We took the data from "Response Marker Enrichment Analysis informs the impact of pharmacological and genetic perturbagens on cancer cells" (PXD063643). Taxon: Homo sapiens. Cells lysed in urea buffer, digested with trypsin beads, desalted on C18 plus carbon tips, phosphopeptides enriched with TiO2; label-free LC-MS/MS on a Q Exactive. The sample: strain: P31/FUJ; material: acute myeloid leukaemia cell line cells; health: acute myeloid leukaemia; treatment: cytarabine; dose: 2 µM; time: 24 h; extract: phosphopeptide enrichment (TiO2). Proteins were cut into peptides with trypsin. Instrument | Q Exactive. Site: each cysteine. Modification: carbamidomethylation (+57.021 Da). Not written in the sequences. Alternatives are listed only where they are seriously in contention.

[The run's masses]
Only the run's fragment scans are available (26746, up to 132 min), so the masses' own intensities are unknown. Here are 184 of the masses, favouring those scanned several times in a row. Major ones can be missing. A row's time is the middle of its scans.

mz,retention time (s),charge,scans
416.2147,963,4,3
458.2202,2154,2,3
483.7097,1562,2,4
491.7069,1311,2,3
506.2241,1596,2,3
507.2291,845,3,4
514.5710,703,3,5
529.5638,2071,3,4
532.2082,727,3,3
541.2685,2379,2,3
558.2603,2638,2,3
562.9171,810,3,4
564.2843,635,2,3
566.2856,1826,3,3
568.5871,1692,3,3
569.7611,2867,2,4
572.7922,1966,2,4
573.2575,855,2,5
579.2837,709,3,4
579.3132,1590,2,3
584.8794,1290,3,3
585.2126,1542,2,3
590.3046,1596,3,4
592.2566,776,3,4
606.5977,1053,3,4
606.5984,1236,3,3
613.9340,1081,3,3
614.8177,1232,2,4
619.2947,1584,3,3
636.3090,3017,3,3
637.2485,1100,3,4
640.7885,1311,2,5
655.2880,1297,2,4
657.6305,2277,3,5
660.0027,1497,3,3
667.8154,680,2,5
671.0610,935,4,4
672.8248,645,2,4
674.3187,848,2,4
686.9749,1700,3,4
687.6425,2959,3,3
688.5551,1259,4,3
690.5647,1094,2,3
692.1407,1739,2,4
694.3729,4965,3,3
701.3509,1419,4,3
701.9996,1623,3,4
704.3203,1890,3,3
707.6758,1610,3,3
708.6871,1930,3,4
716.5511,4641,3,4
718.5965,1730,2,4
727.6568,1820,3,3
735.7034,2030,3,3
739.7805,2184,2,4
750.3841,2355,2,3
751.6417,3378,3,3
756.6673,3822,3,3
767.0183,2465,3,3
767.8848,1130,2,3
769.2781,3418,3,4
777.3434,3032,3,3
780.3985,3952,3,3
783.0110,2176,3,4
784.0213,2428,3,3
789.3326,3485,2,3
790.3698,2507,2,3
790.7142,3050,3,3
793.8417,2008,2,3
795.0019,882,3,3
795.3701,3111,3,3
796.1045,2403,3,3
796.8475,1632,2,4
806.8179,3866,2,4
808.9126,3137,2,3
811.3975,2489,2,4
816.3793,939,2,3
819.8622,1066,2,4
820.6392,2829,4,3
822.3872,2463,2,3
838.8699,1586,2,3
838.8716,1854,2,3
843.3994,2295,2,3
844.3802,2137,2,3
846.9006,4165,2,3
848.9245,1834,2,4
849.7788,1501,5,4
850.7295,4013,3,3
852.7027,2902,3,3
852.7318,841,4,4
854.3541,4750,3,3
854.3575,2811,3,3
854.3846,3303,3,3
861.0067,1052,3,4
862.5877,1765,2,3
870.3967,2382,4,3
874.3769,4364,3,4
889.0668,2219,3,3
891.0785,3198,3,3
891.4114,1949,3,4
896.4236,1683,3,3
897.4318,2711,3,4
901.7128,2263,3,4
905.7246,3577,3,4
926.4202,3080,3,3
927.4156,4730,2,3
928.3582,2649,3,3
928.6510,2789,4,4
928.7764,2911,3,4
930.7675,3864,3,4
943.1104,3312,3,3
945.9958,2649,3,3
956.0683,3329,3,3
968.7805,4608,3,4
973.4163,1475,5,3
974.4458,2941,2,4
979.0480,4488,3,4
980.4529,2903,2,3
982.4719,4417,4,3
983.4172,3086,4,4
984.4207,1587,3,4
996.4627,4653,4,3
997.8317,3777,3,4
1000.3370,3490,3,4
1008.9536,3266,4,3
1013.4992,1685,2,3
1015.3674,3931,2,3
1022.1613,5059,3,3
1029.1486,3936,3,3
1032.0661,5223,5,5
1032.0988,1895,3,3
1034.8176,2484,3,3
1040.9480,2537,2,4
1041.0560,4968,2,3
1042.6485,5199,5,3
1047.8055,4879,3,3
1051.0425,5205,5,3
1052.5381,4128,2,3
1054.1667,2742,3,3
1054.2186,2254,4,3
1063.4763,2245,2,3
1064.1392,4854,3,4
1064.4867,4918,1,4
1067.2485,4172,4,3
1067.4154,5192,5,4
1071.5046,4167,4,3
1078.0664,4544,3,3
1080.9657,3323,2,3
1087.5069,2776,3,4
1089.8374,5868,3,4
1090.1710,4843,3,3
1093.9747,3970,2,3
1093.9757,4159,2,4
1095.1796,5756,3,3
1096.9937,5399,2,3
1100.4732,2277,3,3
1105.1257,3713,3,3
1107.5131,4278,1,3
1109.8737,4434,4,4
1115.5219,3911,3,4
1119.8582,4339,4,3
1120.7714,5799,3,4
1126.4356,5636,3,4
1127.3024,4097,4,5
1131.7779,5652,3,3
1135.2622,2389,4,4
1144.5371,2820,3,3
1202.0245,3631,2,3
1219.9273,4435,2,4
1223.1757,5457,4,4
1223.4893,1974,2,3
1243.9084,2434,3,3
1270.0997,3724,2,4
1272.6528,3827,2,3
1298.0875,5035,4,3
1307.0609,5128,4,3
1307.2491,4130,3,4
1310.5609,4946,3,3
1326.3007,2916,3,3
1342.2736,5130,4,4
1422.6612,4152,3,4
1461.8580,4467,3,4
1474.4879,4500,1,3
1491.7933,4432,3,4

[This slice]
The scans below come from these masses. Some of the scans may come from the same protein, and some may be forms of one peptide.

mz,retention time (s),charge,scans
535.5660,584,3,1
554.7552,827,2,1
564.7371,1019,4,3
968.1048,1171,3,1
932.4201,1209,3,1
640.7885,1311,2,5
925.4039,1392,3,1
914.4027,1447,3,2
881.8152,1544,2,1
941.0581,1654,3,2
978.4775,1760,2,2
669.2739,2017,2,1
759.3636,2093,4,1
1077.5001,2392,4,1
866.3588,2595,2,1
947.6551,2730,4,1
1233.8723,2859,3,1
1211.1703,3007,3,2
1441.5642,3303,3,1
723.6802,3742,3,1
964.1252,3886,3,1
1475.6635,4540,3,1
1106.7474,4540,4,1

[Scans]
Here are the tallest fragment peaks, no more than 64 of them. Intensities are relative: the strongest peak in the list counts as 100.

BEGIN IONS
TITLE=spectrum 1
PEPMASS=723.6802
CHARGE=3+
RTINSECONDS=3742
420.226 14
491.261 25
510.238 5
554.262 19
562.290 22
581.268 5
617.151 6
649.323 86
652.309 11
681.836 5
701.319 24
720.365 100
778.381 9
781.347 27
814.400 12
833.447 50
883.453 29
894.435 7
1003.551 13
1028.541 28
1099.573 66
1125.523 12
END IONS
Hits:
1) GS(ph)PQSAAAELSSGLLASAAASSR: 0.75
2) GSPQS(ph)AAAELSSGLLASAAASSR: 0.20
From: Forkhead box protein C1 (FOXC1, Q12948)
Matched peaks, assuming the first:
720.365 → y(8)
649.323 → y(7)
833.447 → y(9)
781.347 → b(9)-H3PO4
491.261 → y(5)
562.290 → y(6)
420.226 → y(4)
1003.551 → y(11)
1125.523 → b(13)-H3PO4
652.309 → b(8)-H3PO4
894.435 → b(10)-H3PO4
510.238 → b(6)-H3PO4
581.268 → b(7)-H3PO4

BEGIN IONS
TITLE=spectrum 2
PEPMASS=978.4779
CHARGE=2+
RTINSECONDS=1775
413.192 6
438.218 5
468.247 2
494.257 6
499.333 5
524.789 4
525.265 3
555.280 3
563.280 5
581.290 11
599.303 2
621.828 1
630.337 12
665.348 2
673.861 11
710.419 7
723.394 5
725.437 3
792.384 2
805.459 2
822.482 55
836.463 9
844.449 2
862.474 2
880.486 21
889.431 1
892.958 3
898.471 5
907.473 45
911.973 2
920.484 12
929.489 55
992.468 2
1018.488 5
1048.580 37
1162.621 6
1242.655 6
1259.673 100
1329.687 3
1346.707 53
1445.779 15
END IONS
Hits:
1) TS(ph)LEVSPNPEPPEKPVR: 0.55
2) T(ph)SLEVSPNPEPPEKPVR: 0.40
From: Bridging integrator 2 (BIN2, Q9UBW5)
Matched peaks, assuming the first:
1259.673 → y(11)
929.489 → parent-H3PO4++
822.482 → y(7)
1346.707 → y(12)
1048.580 → y(9)
1445.779 → y(13)
630.337 → y(11)++
673.861 → y(12)++
1162.621 → y(10)
1242.655 → y(11)-NH3
723.394 → y(13)++
499.333 → y(4)
524.789 → y(9)++
725.437 → y(6)
1329.687 → y(12)-NH3
844.449 → y(15)++
805.459 → y(7)-NH3
599.303 → b(6)-H3PO4
665.348 → y(12)-NH3++
621.828 → y(11)-NH3++

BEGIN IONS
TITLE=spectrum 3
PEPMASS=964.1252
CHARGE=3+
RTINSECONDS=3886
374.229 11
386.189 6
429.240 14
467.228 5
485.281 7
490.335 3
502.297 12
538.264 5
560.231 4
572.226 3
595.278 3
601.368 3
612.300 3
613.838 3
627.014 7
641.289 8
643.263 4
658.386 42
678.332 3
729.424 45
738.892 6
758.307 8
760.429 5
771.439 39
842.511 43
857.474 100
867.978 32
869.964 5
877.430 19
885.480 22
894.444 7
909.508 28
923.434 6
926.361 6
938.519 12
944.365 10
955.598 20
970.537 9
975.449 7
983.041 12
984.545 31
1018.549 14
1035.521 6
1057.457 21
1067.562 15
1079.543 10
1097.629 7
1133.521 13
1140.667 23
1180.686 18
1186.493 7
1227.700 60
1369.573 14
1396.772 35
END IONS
Hits:
1) AAGAGEDADWLEGGS(ph)PVSGQLLAGVQVQK: 0.99
From: Structure-specific endonuclease subunit SLX4 (SLX4, Q8IY92)
Matched peaks:
1227.700 → y(12)
729.424 → y(7)
842.511 → y(8)
658.386 → y(6)
1140.667 → y(11)
1057.457 → b(11)
955.598 → y(9)
1369.573 → b(15)-H3PO4
502.297 → y(4)
944.365 → b(10)
758.307 → b(9)
1186.493 → b(12)
485.281 → y(4)-NH3
926.361 → b(10)-H2O
643.263 → b(8)
572.226 → b(7)
601.368 → y(5)

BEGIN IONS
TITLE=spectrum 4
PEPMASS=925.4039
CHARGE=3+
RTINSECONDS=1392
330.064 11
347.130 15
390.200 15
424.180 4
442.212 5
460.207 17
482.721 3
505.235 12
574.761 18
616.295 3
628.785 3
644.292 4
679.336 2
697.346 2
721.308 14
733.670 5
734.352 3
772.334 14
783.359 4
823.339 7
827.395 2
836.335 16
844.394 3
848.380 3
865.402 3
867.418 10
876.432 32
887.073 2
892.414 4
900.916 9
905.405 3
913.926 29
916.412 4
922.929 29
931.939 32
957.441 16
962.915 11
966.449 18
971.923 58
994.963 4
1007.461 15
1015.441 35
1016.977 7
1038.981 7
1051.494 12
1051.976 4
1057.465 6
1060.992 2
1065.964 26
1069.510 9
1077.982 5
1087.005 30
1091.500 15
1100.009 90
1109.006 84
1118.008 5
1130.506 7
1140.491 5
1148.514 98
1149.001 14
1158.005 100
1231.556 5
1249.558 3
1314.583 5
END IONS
Hits:
1) LSSGDPSTSPSLSQTT(ph)PSKDTDDQSR: 0.45
2) LSSGDPSTSPSLS(ph)QTTPSKDTDDQSR: 0.20
3) LSSGDPSTSPSLSQT(ph)TPSKDTDDQSR: 0.15
4) LSSGDPSTSPS(ph)LSQTTPSKDTDDQSR: 0.05
From: Protein phosphatase EYA3 (EYA3, Q99504)
Matched peaks, assuming the first:
1158.005 → y(21)++
1148.514 → y(10)
1109.006 → y(21)-H3PO4++
971.923 → y(17)++
1015.441 → y(18)++
922.929 → y(17)-H3PO4++
1065.964 → y(19)++
574.761 → y(10)++
966.449 → y(18)-H3PO4++
460.207 → b(5)
836.335 → y(7)
721.308 → y(6)
1149.001 → y(21)-H2O++
505.235 → y(4)
962.915 → y(17)-H2O++
1130.506 → y(10)-H2O
1016.977 → y(19)-H3PO4++
823.339 → y(14)++
1057.465 → y(19)-NH3++
1231.556 → y(11)-H3PO4
1077.982 → b(21)++
644.292 → b(7)
482.721 → y(8)++
616.295 → a(7)

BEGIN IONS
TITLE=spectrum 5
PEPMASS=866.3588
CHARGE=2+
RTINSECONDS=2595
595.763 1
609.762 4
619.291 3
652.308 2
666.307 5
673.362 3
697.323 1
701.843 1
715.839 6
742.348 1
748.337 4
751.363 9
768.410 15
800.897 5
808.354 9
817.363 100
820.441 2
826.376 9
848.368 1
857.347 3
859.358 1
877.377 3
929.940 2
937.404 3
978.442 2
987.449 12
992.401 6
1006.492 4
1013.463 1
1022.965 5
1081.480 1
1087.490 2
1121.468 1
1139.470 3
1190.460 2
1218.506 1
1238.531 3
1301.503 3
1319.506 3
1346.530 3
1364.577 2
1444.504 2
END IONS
Hits:
1) (ac)-ARGS(ph)VSDEEMMELR: 0.85
From: Plastin-2 (LCP1, P13796)
Matched peaks:
817.363 → parent-H3PO4++
1139.470 → y(9)
1238.531 → y(10)
1346.530 → b(12)-H3PO4
857.347 → parent-H2O++
937.404 → y(7)
1444.504 → b(12)
1364.577 → y(12)-H3PO4
697.323 → b(7)-H3PO4

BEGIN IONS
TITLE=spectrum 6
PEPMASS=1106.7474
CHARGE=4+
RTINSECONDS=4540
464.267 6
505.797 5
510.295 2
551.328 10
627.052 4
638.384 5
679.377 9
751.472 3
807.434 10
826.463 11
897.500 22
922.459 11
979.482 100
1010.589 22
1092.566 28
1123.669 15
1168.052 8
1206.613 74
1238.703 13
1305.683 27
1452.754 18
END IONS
Hits:
1) TASIKPEVALLDTQDMENMS(ph)DDDGWEFVNLGDQQSFGIK: 0.65
2) TASIKPEVALLDT(ph)QDMENMSDDDGWEFVNLGDQQSFGIK: 0.20
From: Importin-5 (IPO5, O00410)
Matched peaks, assuming the first:
979.482 → y(9)
1206.613 → y(11)
1092.566 → y(10)
1305.683 → y(12)
1010.589 → b(10)
897.500 → b(9)
1452.754 → y(13)
1123.669 → b(11)
1238.703 → b(12)
826.463 → b(8)
922.459 → y(8)
807.434 → y(7)
679.377 → y(6)
505.797 → b(10)++
510.295 → int PEVAL

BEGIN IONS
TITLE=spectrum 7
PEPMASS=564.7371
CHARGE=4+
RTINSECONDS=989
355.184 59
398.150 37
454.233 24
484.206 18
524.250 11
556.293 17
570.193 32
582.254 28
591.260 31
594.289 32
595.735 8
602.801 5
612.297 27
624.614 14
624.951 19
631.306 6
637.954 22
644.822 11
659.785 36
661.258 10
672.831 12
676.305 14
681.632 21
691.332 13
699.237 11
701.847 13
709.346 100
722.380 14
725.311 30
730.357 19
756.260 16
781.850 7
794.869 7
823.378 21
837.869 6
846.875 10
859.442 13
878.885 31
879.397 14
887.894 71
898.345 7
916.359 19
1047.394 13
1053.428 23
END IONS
Hits:
1) MHEGDEGPGHHHKPGLGEGT(ph)P: 0.90
From: Protein S100-A9 (S100A9, P06702)
Matched peaks:
709.346 → y(8)-H3PO4
398.150 → b(3)
570.193 → b(5)
878.885 → b(17)-NH3++
725.311 → b(13)++
612.297 → y(7)-H3PO4
730.357 → y(15)-H3PO4++
756.260 → b(7)
1047.394 → b(10)
701.847 → y(14)-H3PO4++
699.237 → b(6)
661.258 → b(12)++

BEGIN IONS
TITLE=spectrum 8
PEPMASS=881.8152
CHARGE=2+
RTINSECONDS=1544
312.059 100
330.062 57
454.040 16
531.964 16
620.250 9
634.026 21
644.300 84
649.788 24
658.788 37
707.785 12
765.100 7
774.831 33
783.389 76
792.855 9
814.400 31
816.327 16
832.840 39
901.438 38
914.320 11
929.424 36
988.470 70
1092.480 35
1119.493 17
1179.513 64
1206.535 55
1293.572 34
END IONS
Hits: no confident match

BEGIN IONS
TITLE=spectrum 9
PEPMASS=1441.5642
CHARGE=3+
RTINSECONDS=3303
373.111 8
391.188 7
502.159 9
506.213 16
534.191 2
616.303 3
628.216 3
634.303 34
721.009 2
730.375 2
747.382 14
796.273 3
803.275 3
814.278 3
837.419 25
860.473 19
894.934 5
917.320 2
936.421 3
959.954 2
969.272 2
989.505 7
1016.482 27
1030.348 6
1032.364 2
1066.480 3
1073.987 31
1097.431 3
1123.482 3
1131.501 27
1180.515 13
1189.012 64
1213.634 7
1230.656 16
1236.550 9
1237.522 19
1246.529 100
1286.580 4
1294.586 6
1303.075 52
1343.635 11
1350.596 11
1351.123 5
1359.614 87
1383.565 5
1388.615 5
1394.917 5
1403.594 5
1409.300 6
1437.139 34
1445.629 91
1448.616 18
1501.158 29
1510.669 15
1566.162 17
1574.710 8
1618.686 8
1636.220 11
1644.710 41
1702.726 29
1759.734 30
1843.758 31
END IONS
Hits:
1) MESEGGADDS(ph)VEEGDLLCDDDNEDQGDN(deam)QLELIKDDEK: 0.25
2) MESEGGADDS(ph)VEEGDLLCDDDNEDQGDNQLELIKDDEK at M+1: 0.15
3) MESEGGADDS(ph)VEEGDLLCDDDN(deam)EDQGDNQLELIKDDEK: 0.10
4) MES(ph)EGGADDSVEEGDLLCDDDNEDQGDNQLELIKDDEK at M+1: 0.05
From: Heterogeneous nuclear ribonucleoprotein C-like 3 (HNRNPCL3, B7ZW38), if the peptide is right
Matched peaks, assuming the first:
1445.629 → y(25)-NH3++
634.303 → y(5)
860.473 → y(7)
506.213 → y(4)
1230.656 → y(10)
747.382 → y(6)
989.505 → y(8)
1213.634 → y(10)-NH3
391.188 → y(3)
936.421 → y(16)-H2O++
616.303 → y(5)-H2O
534.191 → b(5)
730.375 → y(6)-NH3

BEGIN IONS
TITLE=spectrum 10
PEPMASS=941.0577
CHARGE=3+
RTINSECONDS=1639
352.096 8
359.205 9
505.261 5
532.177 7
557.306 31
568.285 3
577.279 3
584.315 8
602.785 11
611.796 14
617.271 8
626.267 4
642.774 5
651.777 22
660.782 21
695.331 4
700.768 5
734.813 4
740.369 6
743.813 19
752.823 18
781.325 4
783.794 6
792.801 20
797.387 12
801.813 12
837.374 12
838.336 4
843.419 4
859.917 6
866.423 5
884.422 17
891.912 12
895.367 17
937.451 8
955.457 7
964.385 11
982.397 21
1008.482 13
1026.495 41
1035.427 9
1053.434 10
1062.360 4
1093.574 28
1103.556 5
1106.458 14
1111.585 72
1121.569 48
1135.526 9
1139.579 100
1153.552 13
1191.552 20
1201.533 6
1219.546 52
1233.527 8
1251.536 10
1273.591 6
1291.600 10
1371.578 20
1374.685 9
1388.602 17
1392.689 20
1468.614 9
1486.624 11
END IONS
Hits:
1) ATASPRPS(ph)SGNIPSS(ph)PTASGGGS(ph)PTSPR: 0.35
2) ATASPRPSS(ph)GNIPSS(ph)PTASGGGS(ph)PTSPR: 0.30
3) ATAS(ph)PRPSSGNIPSS(ph)PTASGGGS(ph)PTSPR: 0.15
From: Bridging integrator 2 (BIN2, Q9UBW5)
Matched peaks, assuming the first:
1219.546 → b(12)
1121.569 → b(12)-H3PO4
557.306 → y(5)
982.397 → y(10)
660.782 → y(14)-H3PO4++
792.801 → y(16)-H2O++
1191.552 → a(12)
752.823 → y(16)-H3PO4++
884.422 → y(10)-H3PO4
895.367 → y(9)
1106.458 → b(11)
1008.482 → b(11)-H3PO4
1153.552 → y(13)-H3PO4
797.387 → y(9)-H3PO4
801.813 → y(16)++
964.385 → y(10)-H2O
1053.434 → y(11)
1251.536 → y(13)
1035.427 → y(11)-H2O
359.205 → y(3)
1233.527 → y(13)-H2O
617.271 → y(13)-H2O++
584.315 → b(6)
955.457 → y(11)-H3PO4
1201.533 → b(12)-H2O
740.369 → y(8)-H3PO4
700.768 → y(14)-H2O++
626.267 → y(13)++
781.325 → y(7)
577.279 → y(13)-H3PO4++

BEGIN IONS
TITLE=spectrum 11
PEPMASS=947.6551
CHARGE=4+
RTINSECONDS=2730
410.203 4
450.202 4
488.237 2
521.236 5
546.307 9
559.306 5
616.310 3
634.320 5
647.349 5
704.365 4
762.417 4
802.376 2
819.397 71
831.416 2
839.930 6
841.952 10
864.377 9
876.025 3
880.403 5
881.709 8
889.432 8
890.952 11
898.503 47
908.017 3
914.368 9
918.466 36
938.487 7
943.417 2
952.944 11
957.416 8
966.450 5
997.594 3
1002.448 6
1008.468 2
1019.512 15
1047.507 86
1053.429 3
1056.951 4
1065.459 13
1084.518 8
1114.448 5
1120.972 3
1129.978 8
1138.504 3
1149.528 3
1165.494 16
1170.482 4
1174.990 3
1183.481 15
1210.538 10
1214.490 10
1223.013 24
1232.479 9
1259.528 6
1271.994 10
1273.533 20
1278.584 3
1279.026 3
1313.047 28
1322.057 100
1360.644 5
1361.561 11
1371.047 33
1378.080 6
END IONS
Hits:
1) REFITGDVEPTDAESEWHS(ph)ENEEEEKLAGDMK: 0.95
From: Nucleosome assembly protein 1-like 4 (NAP1L4, Q99733)
Matched peaks:
1322.057 → y(23)-H3PO4++
1047.507 → b(9)
819.397 → b(7)
918.466 → b(8)
1371.047 → y(23)++
1223.013 → y(21)-H3PO4++
1273.533 → y(22)-H3PO4++
1165.494 → y(20)-H3PO4++
1019.512 → a(9)
1065.459 → y(18)-H3PO4++
1214.490 → y(20)++
1271.994 → y(21)++
546.307 → b(4)
914.368 → y(23)+++
864.377 → y(15)-H3PO4++
1129.978 → y(19)-H3PO4++
957.416 → y(16)-H3PO4++
521.236 → y(5)
634.320 → y(6)
1360.644 → b(12)
647.349 → b(5)
1114.448 → y(18)++
450.202 → y(4)
704.365 → b(6)
762.417 → y(7)
410.203 → b(7)++
1278.584 → y(11)
616.310 → y(6)-H2O
802.376 → b(7)-NH3

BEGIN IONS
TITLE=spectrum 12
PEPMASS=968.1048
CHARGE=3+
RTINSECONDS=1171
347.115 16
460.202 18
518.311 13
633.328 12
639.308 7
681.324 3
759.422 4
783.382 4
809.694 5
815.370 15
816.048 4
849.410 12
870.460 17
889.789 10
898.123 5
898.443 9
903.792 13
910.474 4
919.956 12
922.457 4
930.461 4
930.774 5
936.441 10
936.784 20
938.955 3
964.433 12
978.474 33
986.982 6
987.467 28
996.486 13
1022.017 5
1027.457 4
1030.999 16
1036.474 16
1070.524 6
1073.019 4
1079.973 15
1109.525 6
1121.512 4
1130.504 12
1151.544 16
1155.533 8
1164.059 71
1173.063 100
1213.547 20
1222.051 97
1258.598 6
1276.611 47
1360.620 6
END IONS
Hits:
1) LSSGDPSTSPSLSQTT(ph)PSKDTDDQSRK: 0.50
2) LSSGDPSTSPS(ph)LSQTTPSKDTDDQSRK: 0.15
3) LSSGDPSTSPSLS(ph)QTTPSKDTDDQSRK: 0.15
From: Protein phosphatase EYA3 (EYA3, Q99504), if the peptide is right
Matched peaks, assuming the first:
1173.063 → y(22)-H3PO4++
1222.051 → y(22)++
1276.611 → y(11)
978.474 → b(20)-H3PO4++
1213.547 → y(22)-NH3++
460.202 → b(5)
518.311 → y(4)
849.410 → y(7)
633.328 → y(5)
964.433 → y(8)
1258.598 → y(11)-H2O
986.982 → y(18)-H3PO4++
1121.512 → y(20)-NH3++
1027.457 → b(20)++

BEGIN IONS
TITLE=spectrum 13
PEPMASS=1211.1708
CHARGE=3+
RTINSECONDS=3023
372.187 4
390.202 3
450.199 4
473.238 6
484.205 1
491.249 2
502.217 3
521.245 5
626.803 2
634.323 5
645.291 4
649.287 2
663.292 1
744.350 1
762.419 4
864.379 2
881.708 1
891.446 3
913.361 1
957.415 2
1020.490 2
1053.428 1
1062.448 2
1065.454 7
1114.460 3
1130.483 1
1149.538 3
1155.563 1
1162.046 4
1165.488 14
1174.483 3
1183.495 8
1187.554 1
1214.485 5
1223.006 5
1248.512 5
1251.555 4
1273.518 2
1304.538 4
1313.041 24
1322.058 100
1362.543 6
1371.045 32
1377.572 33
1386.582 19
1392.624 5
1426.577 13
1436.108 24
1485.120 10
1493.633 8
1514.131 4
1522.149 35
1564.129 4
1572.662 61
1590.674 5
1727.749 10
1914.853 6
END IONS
Relative to scan 11, this peptide measures about 156.10 Da lighter. The peaks in common include that scan's y(4), y(5), y(6), y(7), y(18)++ and y(20)++. Shifted by that mass: scan 11's b(4) to 390.202 (b(3) here), b(5) to 491.249 (b(4) here), b(7) to 663.292 (b(6) here).
Hits:
1) EFITGDVEPTDAESEWHS(ph)ENEEEEKLAGDMK: 0.99
From: Nucleosome assembly protein 1-like 4 (NAP1L4, Q99733)
Matched peaks:
1322.058 → b(23)-H3PO4++
1572.662 → y(28)-H3PO4++
1522.149 → y(27)-H3PO4++
1371.045 → b(23)++
1436.108 → y(25)-H3PO4++
1386.582 → b(13)-H2O
1165.488 → y(20)-H3PO4++
1426.577 → y(24)-H2O++
1727.749 → y(15)-H3PO4
1485.120 → y(25)++
1493.633 → y(26)-H3PO4++
1065.454 → y(18)-H3PO4++
1362.543 → y(23)-NH3++
473.238 → b(4)-H2O
521.245 → y(5)
1223.006 → y(21)-H3PO4++
1590.674 → y(14)-H3PO4
634.323 → y(6)
1392.624 → y(12)
1214.485 → y(20)++
645.291 → b(6)-H2O
372.187 → b(3)-H2O
762.419 → y(7)
450.199 → y(4)
891.446 → y(8)
390.202 → b(3)
1114.460 → y(18)++
1149.538 → y(10)
1273.518 → y(22)-H3PO4++
864.379 → y(15)-H3PO4++
491.249 → b(4)
1020.490 → y(9)
957.415 → y(16)-H3PO4++
663.292 → b(6)
913.361 → y(15)++
744.350 → b(7)-H2O

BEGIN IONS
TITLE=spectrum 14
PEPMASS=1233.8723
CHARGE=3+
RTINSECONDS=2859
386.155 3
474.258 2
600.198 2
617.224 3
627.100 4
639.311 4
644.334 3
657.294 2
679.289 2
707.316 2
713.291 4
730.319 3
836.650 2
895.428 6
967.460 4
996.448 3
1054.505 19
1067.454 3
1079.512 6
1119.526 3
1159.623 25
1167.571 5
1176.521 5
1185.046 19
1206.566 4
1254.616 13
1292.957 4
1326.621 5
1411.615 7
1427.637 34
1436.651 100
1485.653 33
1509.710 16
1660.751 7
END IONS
Hits:
1) ANEACALPFASTSS(ph)EGSNSADNIASLSAQQEAQHR: 0.15
2) ANEACALPFASTSSEGSNS(ph)ADNIASLSAQQEAQHR: 0.10
3) ANEACALPFASTS(ph)SEGSNSADNIASLSAQQEAQHR: 0.10
4) ANEACALPFASTSSEGS(ph)NSADNIASLSAQQEAQHR: 0.10
From: NHS-like protein 2 (NHSL2, Q5HYW2), if the peptide is right
Matched peaks, assuming the first:
1436.651 → y(28)-H3PO4++
1485.653 → y(28)++
1185.046 → y(23)-H3PO4++
1054.505 → y(9)
1254.616 → y(11)
1167.571 → y(10)
713.291 → b(7)-NH3
967.460 → y(8)
730.319 → b(7)
617.224 → b(6)
600.198 → b(6)-NH3

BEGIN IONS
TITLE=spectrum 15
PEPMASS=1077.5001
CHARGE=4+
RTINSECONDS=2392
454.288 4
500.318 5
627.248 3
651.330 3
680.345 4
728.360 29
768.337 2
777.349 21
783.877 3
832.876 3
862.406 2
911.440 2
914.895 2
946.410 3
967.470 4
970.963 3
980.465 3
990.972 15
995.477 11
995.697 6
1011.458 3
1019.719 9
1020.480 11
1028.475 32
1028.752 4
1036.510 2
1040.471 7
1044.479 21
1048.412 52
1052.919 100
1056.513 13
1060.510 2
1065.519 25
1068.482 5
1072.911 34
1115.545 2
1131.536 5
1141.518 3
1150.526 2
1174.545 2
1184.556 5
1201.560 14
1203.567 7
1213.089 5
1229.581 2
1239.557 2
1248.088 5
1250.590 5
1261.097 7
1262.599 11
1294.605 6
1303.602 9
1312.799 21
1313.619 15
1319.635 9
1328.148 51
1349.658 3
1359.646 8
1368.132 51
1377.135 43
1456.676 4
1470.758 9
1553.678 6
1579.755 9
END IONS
Hits:
1) ETPQGELRPEVVEDEVPRS(ph)PVAEEPGGGGSSSSEAKLS(ph)PR at M+1: 0.80
From: SH3 domain-binding protein 5-like (SH3BP5L, Q7L8J4), if the peptide is right
Matched peaks:
1368.132 → b(24)-H2O++
1328.148 → b(24)-H3PO4++
1377.135 → b(24)++
728.360 → y(16)-H3PO4++
1065.519 → b(19)-H3PO4++
777.349 → y(16)++
990.972 → y(21)-H3PO4++
1303.602 → b(23)-H2O++
1019.719 → y(38)++++
1579.755 → b(14)
1203.567 → b(21)-H2O++
1553.678 → y(16)
1248.088 → b(22)++
1250.590 → y(25)-H3PO4++
967.470 → y(8)
680.345 → y(5)
651.330 → y(14)-H3PO4++
1141.518 → y(10)
832.876 → y(17)-H2O++
768.337 → y(16)-H2O++
862.406 → y(7)-H2O

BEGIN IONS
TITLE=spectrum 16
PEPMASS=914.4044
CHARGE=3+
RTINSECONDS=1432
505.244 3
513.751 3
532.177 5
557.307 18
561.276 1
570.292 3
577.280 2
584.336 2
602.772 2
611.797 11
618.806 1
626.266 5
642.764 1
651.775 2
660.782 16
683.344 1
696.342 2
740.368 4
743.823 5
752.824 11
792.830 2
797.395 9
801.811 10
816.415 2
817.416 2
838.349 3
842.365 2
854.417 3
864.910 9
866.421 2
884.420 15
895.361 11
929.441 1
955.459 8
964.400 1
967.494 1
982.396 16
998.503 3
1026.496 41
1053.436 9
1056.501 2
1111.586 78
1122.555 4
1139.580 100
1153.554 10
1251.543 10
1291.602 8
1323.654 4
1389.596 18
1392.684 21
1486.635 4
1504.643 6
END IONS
Hits:
1) ATASPRPSSGNIPSS(ph)PTASGGGS(ph)PTSPR: 0.85
From: Bridging integrator 2 (BIN2, Q9UBW5)
Matched peaks:
1139.580 → b(12)
1111.586 → a(12)
1026.496 → b(11)
1392.684 → b(15)-H3PO4
557.307 → y(5)
982.396 → y(10)
660.782 → y(14)-H3PO4++
884.420 → y(10)-H3PO4
752.824 → y(16)-H3PO4++
895.361 → y(9)
801.811 → y(16)++
1251.543 → y(13)
1153.554 → y(13)-H3PO4
797.395 → y(9)-H3PO4
1053.436 → y(11)
955.459 → y(11)-H3PO4
1504.643 → y(16)-H3PO4
626.266 → y(13)++
1323.654 → b(14)
740.368 → y(8)-H3PO4
1122.555 → b(12)-NH3
513.751 → b(11)++
505.244 → b(11)-NH3++
570.292 → b(12)++
998.503 → a(11)
838.349 → y(8)
577.280 → y(13)-H3PO4++
1056.501 → y(12)-H3PO4
964.400 → y(10)-H2O
683.344 → y(7)-H3PO4

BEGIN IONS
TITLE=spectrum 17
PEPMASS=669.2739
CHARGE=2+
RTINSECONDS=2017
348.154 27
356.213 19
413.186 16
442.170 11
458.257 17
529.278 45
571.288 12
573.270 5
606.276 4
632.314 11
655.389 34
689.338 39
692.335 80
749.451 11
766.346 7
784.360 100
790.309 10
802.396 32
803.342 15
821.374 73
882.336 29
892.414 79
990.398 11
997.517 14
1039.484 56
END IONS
Hits: not identified

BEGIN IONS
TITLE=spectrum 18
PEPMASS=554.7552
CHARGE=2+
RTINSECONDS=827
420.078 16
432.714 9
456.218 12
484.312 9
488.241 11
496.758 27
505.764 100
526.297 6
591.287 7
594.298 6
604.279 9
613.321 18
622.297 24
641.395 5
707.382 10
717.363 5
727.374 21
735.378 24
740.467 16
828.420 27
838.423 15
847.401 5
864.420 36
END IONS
Hits:
1) S(ph)LTNSHLEK: 0.99
From: Sodium-coupled neutral amino acid symporter 1 (SLC38A1, Q9H2H9)
Matched peaks:
505.764 → parent-H3PO4++
864.420 → b(8)-H3PO4
828.420 → y(7)
735.378 → b(7)-H3PO4
622.297 → b(6)-H3PO4
727.374 → y(6)
613.321 → y(5)
432.714 → b(8)-H3PO4++
526.297 → y(4)

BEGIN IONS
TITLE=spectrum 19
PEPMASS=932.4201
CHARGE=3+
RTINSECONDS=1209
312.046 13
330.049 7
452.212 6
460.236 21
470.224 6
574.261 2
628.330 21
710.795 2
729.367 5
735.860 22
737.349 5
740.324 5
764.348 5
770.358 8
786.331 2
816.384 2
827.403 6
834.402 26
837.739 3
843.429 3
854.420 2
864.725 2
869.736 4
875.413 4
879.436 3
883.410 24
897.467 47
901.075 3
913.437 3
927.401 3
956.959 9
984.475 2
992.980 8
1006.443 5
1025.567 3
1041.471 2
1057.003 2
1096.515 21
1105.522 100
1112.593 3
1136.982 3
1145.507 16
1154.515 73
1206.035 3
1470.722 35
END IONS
Hits:
1) TSPTTPEASATNS(ph)PCTSKPATPAPSEK: 0.90
2) TSPTTPEASAT(ph)NSPCTSKPATPAPSEK: 0.05
From: Chromodomain-helicase-DNA-binding protein 3 (CHD3, Q12873)
Matched peaks, assuming the first:
1105.522 → y(22)-H3PO4++
1154.515 → y(22)++
897.467 → y(9)
1470.722 → y(14)
735.860 → y(14)++
460.236 → y(4)
628.330 → y(6)
1145.507 → y(22)-H2O++
956.959 → y(19)-H3PO4++
827.403 → y(16)-H3PO4++
470.224 → b(5)-H2O
729.367 → y(7)
1112.593 → y(11)
913.437 → y(18)-H3PO4++
1025.567 → y(10)
1041.471 → y(20)++
1057.003 → y(21)-H3PO4++
574.261 → int PCTSK

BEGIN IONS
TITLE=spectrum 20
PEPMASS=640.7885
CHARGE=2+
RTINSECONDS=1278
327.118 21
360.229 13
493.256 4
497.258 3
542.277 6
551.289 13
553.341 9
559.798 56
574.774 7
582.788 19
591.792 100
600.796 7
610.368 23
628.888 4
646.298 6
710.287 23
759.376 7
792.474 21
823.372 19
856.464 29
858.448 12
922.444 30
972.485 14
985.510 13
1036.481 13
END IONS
Hits:
1) S(ph)QEM(ox)VHLVNK: 0.99
From: CD44 antigen (CD44, P16070)
Matched peaks:
591.792 → parent-H3PO4++
922.444 → b(8)-H3PO4
856.464 → y(7)
710.287 → b(6)-H3PO4
610.368 → y(5)
792.474 → y(7)-CH4SO
823.372 → b(7)-H3PO4
985.510 → y(8)
1036.481 → b(9)-H3PO4
360.229 → y(3)
493.256 → y(8)++

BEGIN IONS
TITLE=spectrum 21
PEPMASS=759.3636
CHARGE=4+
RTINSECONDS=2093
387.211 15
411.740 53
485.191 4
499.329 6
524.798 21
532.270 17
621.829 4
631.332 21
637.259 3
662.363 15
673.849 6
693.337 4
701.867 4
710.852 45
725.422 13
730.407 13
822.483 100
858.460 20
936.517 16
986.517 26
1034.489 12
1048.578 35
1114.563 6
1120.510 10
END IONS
Hits:
1) AS(ph)LGTGTAS(ph)PRTSLEVSPNPEPPEKPVR: 0.10
2) ASLGTGTAS(ph)PRTS(ph)LEVSPNPEPPEKPVR: 0.05
3) ASLGT(ph)GTAS(ph)PRTSLEVSPNPEPPEKPVR: 0.05
4) ASLGTGT(ph)AS(ph)PRTSLEVSPNPEPPEKPVR: 0.05
From: Bridging integrator 2 (BIN2, Q9UBW5), if the peptide is right
Matched peaks, assuming the first:
411.740 → y(7)++
725.422 → y(6)
673.849 → y(12)++
499.329 → y(4)

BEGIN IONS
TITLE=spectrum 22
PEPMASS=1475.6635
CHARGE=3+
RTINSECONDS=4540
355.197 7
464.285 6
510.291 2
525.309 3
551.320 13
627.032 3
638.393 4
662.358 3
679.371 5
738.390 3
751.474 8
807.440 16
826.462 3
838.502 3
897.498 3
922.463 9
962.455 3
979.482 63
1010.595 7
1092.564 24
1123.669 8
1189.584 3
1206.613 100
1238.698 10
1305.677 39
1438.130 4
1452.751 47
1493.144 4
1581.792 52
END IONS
Hits:
1) TASIKPEVALLDTQDMENMS(ph)DDDGWEFVNLGDQQSFGIK at M+1: 0.60
2) TASIKPEVALLDT(ph)QDMENMSDDDGWEFVNLGDQQSFGIK at M+1: 0.25
From: Importin-5 (IPO5, O00410)
Matched peaks, assuming the first:
1206.613 → y(11)
979.482 → y(9)
1581.792 → y(14)
1452.751 → y(13)
1305.677 → y(12)
1092.564 → y(10)
807.440 → y(7)
551.320 → y(5)
1238.698 → b(12)
922.463 → y(8)
1123.669 → b(11)
355.197 → b(4)-H2O
1010.595 → b(10)
464.285 → y(4)
679.371 → y(6)
897.498 → b(9)
962.455 → y(9)-NH3
1189.584 → y(11)-NH3
662.358 → y(6)-NH3
826.462 → b(8)
510.291 → int PEVAL

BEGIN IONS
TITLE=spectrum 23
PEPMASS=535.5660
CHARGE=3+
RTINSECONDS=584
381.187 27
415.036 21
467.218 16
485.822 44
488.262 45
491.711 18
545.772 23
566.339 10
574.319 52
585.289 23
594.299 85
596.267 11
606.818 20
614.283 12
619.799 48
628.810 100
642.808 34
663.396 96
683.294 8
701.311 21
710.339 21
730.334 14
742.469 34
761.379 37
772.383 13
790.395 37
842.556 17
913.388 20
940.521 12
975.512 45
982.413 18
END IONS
Hits:
1) SYS(ph)PDGKESPSDKK: 0.98
From: Matrin-3 (MATR3, P43243)
Matched peaks:
628.810 → y(12)-H3PO4++
594.299 → y(11)++
574.319 → y(5)
488.262 → y(9)++
975.512 → y(9)
790.395 → y(7)
585.289 → y(11)-H2O++
545.772 → y(10)++
710.339 → y(13)-H3PO4++
772.383 → y(7)-H2O
614.283 → int PDGKES

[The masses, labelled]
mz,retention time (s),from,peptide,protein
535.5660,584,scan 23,SYS(ph)PDGKESPSDKK,MATR3
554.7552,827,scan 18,S(ph)LTNSHLEK,SLC38A1
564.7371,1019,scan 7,MHEGDEGPGHHHKPGLGEGT(ph)P,S100A9
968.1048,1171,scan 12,LSSGDPSTSPSLSQTT(ph)PSKDTDDQSRK (uncertain),"EYA3, if the peptide is right"
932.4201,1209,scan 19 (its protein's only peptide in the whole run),TSPTTPEASATNS(ph)PCTSKPATPAPSEK (site uncertain),CHD3 (rests on one peptide)
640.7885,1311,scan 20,S(ph)QEM(ox)VHLVNK,CD44
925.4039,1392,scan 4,LSSGDPSTSPSLSQTT(ph)PSKDTDDQSR (site uncertain),EYA3
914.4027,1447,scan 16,ATASPRPSSGNIPSS(ph)PTASGGGS(ph)PTSPR,BIN2
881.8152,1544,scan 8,unassigned,-
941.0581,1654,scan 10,ATASPRPS(ph)SGNIPSS(ph)PTASGGGS(ph)PTSPR (site uncertain),BIN2
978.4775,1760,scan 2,TS(ph)LEVSPNPEPPEKPVR (site uncertain),BIN2
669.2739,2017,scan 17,unassigned,-
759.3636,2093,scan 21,AS(ph)LGTGTAS(ph)PRTSLEVSPNPEPPEKPVR (only a guess),"BIN2, if the peptide is right"
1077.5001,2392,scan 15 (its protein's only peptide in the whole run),ETPQGELRPEVVEDEVPRS(ph)PVAEEPGGGGSSSSEAKLS(ph)PR at M+1 (uncertain),"SH3BP5L, if the peptide is right (rests on one peptide)"
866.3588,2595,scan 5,(ac)-ARGS(ph)VSDEEMMELR,LCP1
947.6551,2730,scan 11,REFITGDVEPTDAESEWHS(ph)ENEEEEKLAGDMK,NAP1L4
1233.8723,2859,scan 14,ANEACALPFASTSS(ph)EGSNSADNIASLSAQQEAQHR (only a guess),"NHSL2, if the peptide is right"
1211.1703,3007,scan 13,EFITGDVEPTDAESEWHS(ph)ENEEEEKLAGDMK,NAP1L4
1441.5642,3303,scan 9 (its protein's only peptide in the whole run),MESEGGADDS(ph)VEEGDLLCDDDNEDQGDN(deam)QLELIKDDEK (only a guess),"HNRNPCL3, if the peptide is right (rests on one peptide)"
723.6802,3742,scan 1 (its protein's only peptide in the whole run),GS(ph)PQSAAAELSSGLLASAAASSR (site uncertain),FOXC1 (rests on one peptide)
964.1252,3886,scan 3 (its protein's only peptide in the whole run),AAGAGEDADWLEGGS(ph)PVSGQLLAGVQVQK,SLX4 (rests on one peptide)
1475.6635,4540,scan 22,TASIKPEVALLDTQDMENMS(ph)DDDGWEFVNLGDQQSFGIK at M+1 (site uncertain),IPO5
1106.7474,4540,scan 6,TASIKPEVALLDTQDMENMS(ph)DDDGWEFVNLGDQQSFGIK (site uncertain),IPO5

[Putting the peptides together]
- Scans 2, 10 and 16: 2 peptides of Bridging integrator 2 (BIN2, Q9UBW5). These scans cover residues 422-449 and 461-477 of its 565 residues. Scan 21 may belong here too.
- Scans 11 and 13: 2 peptides of Nucleosome assembly protein 1-like 4 (NAP1L4, Q99733). These scans cover residues 107-138 of its 375 residues.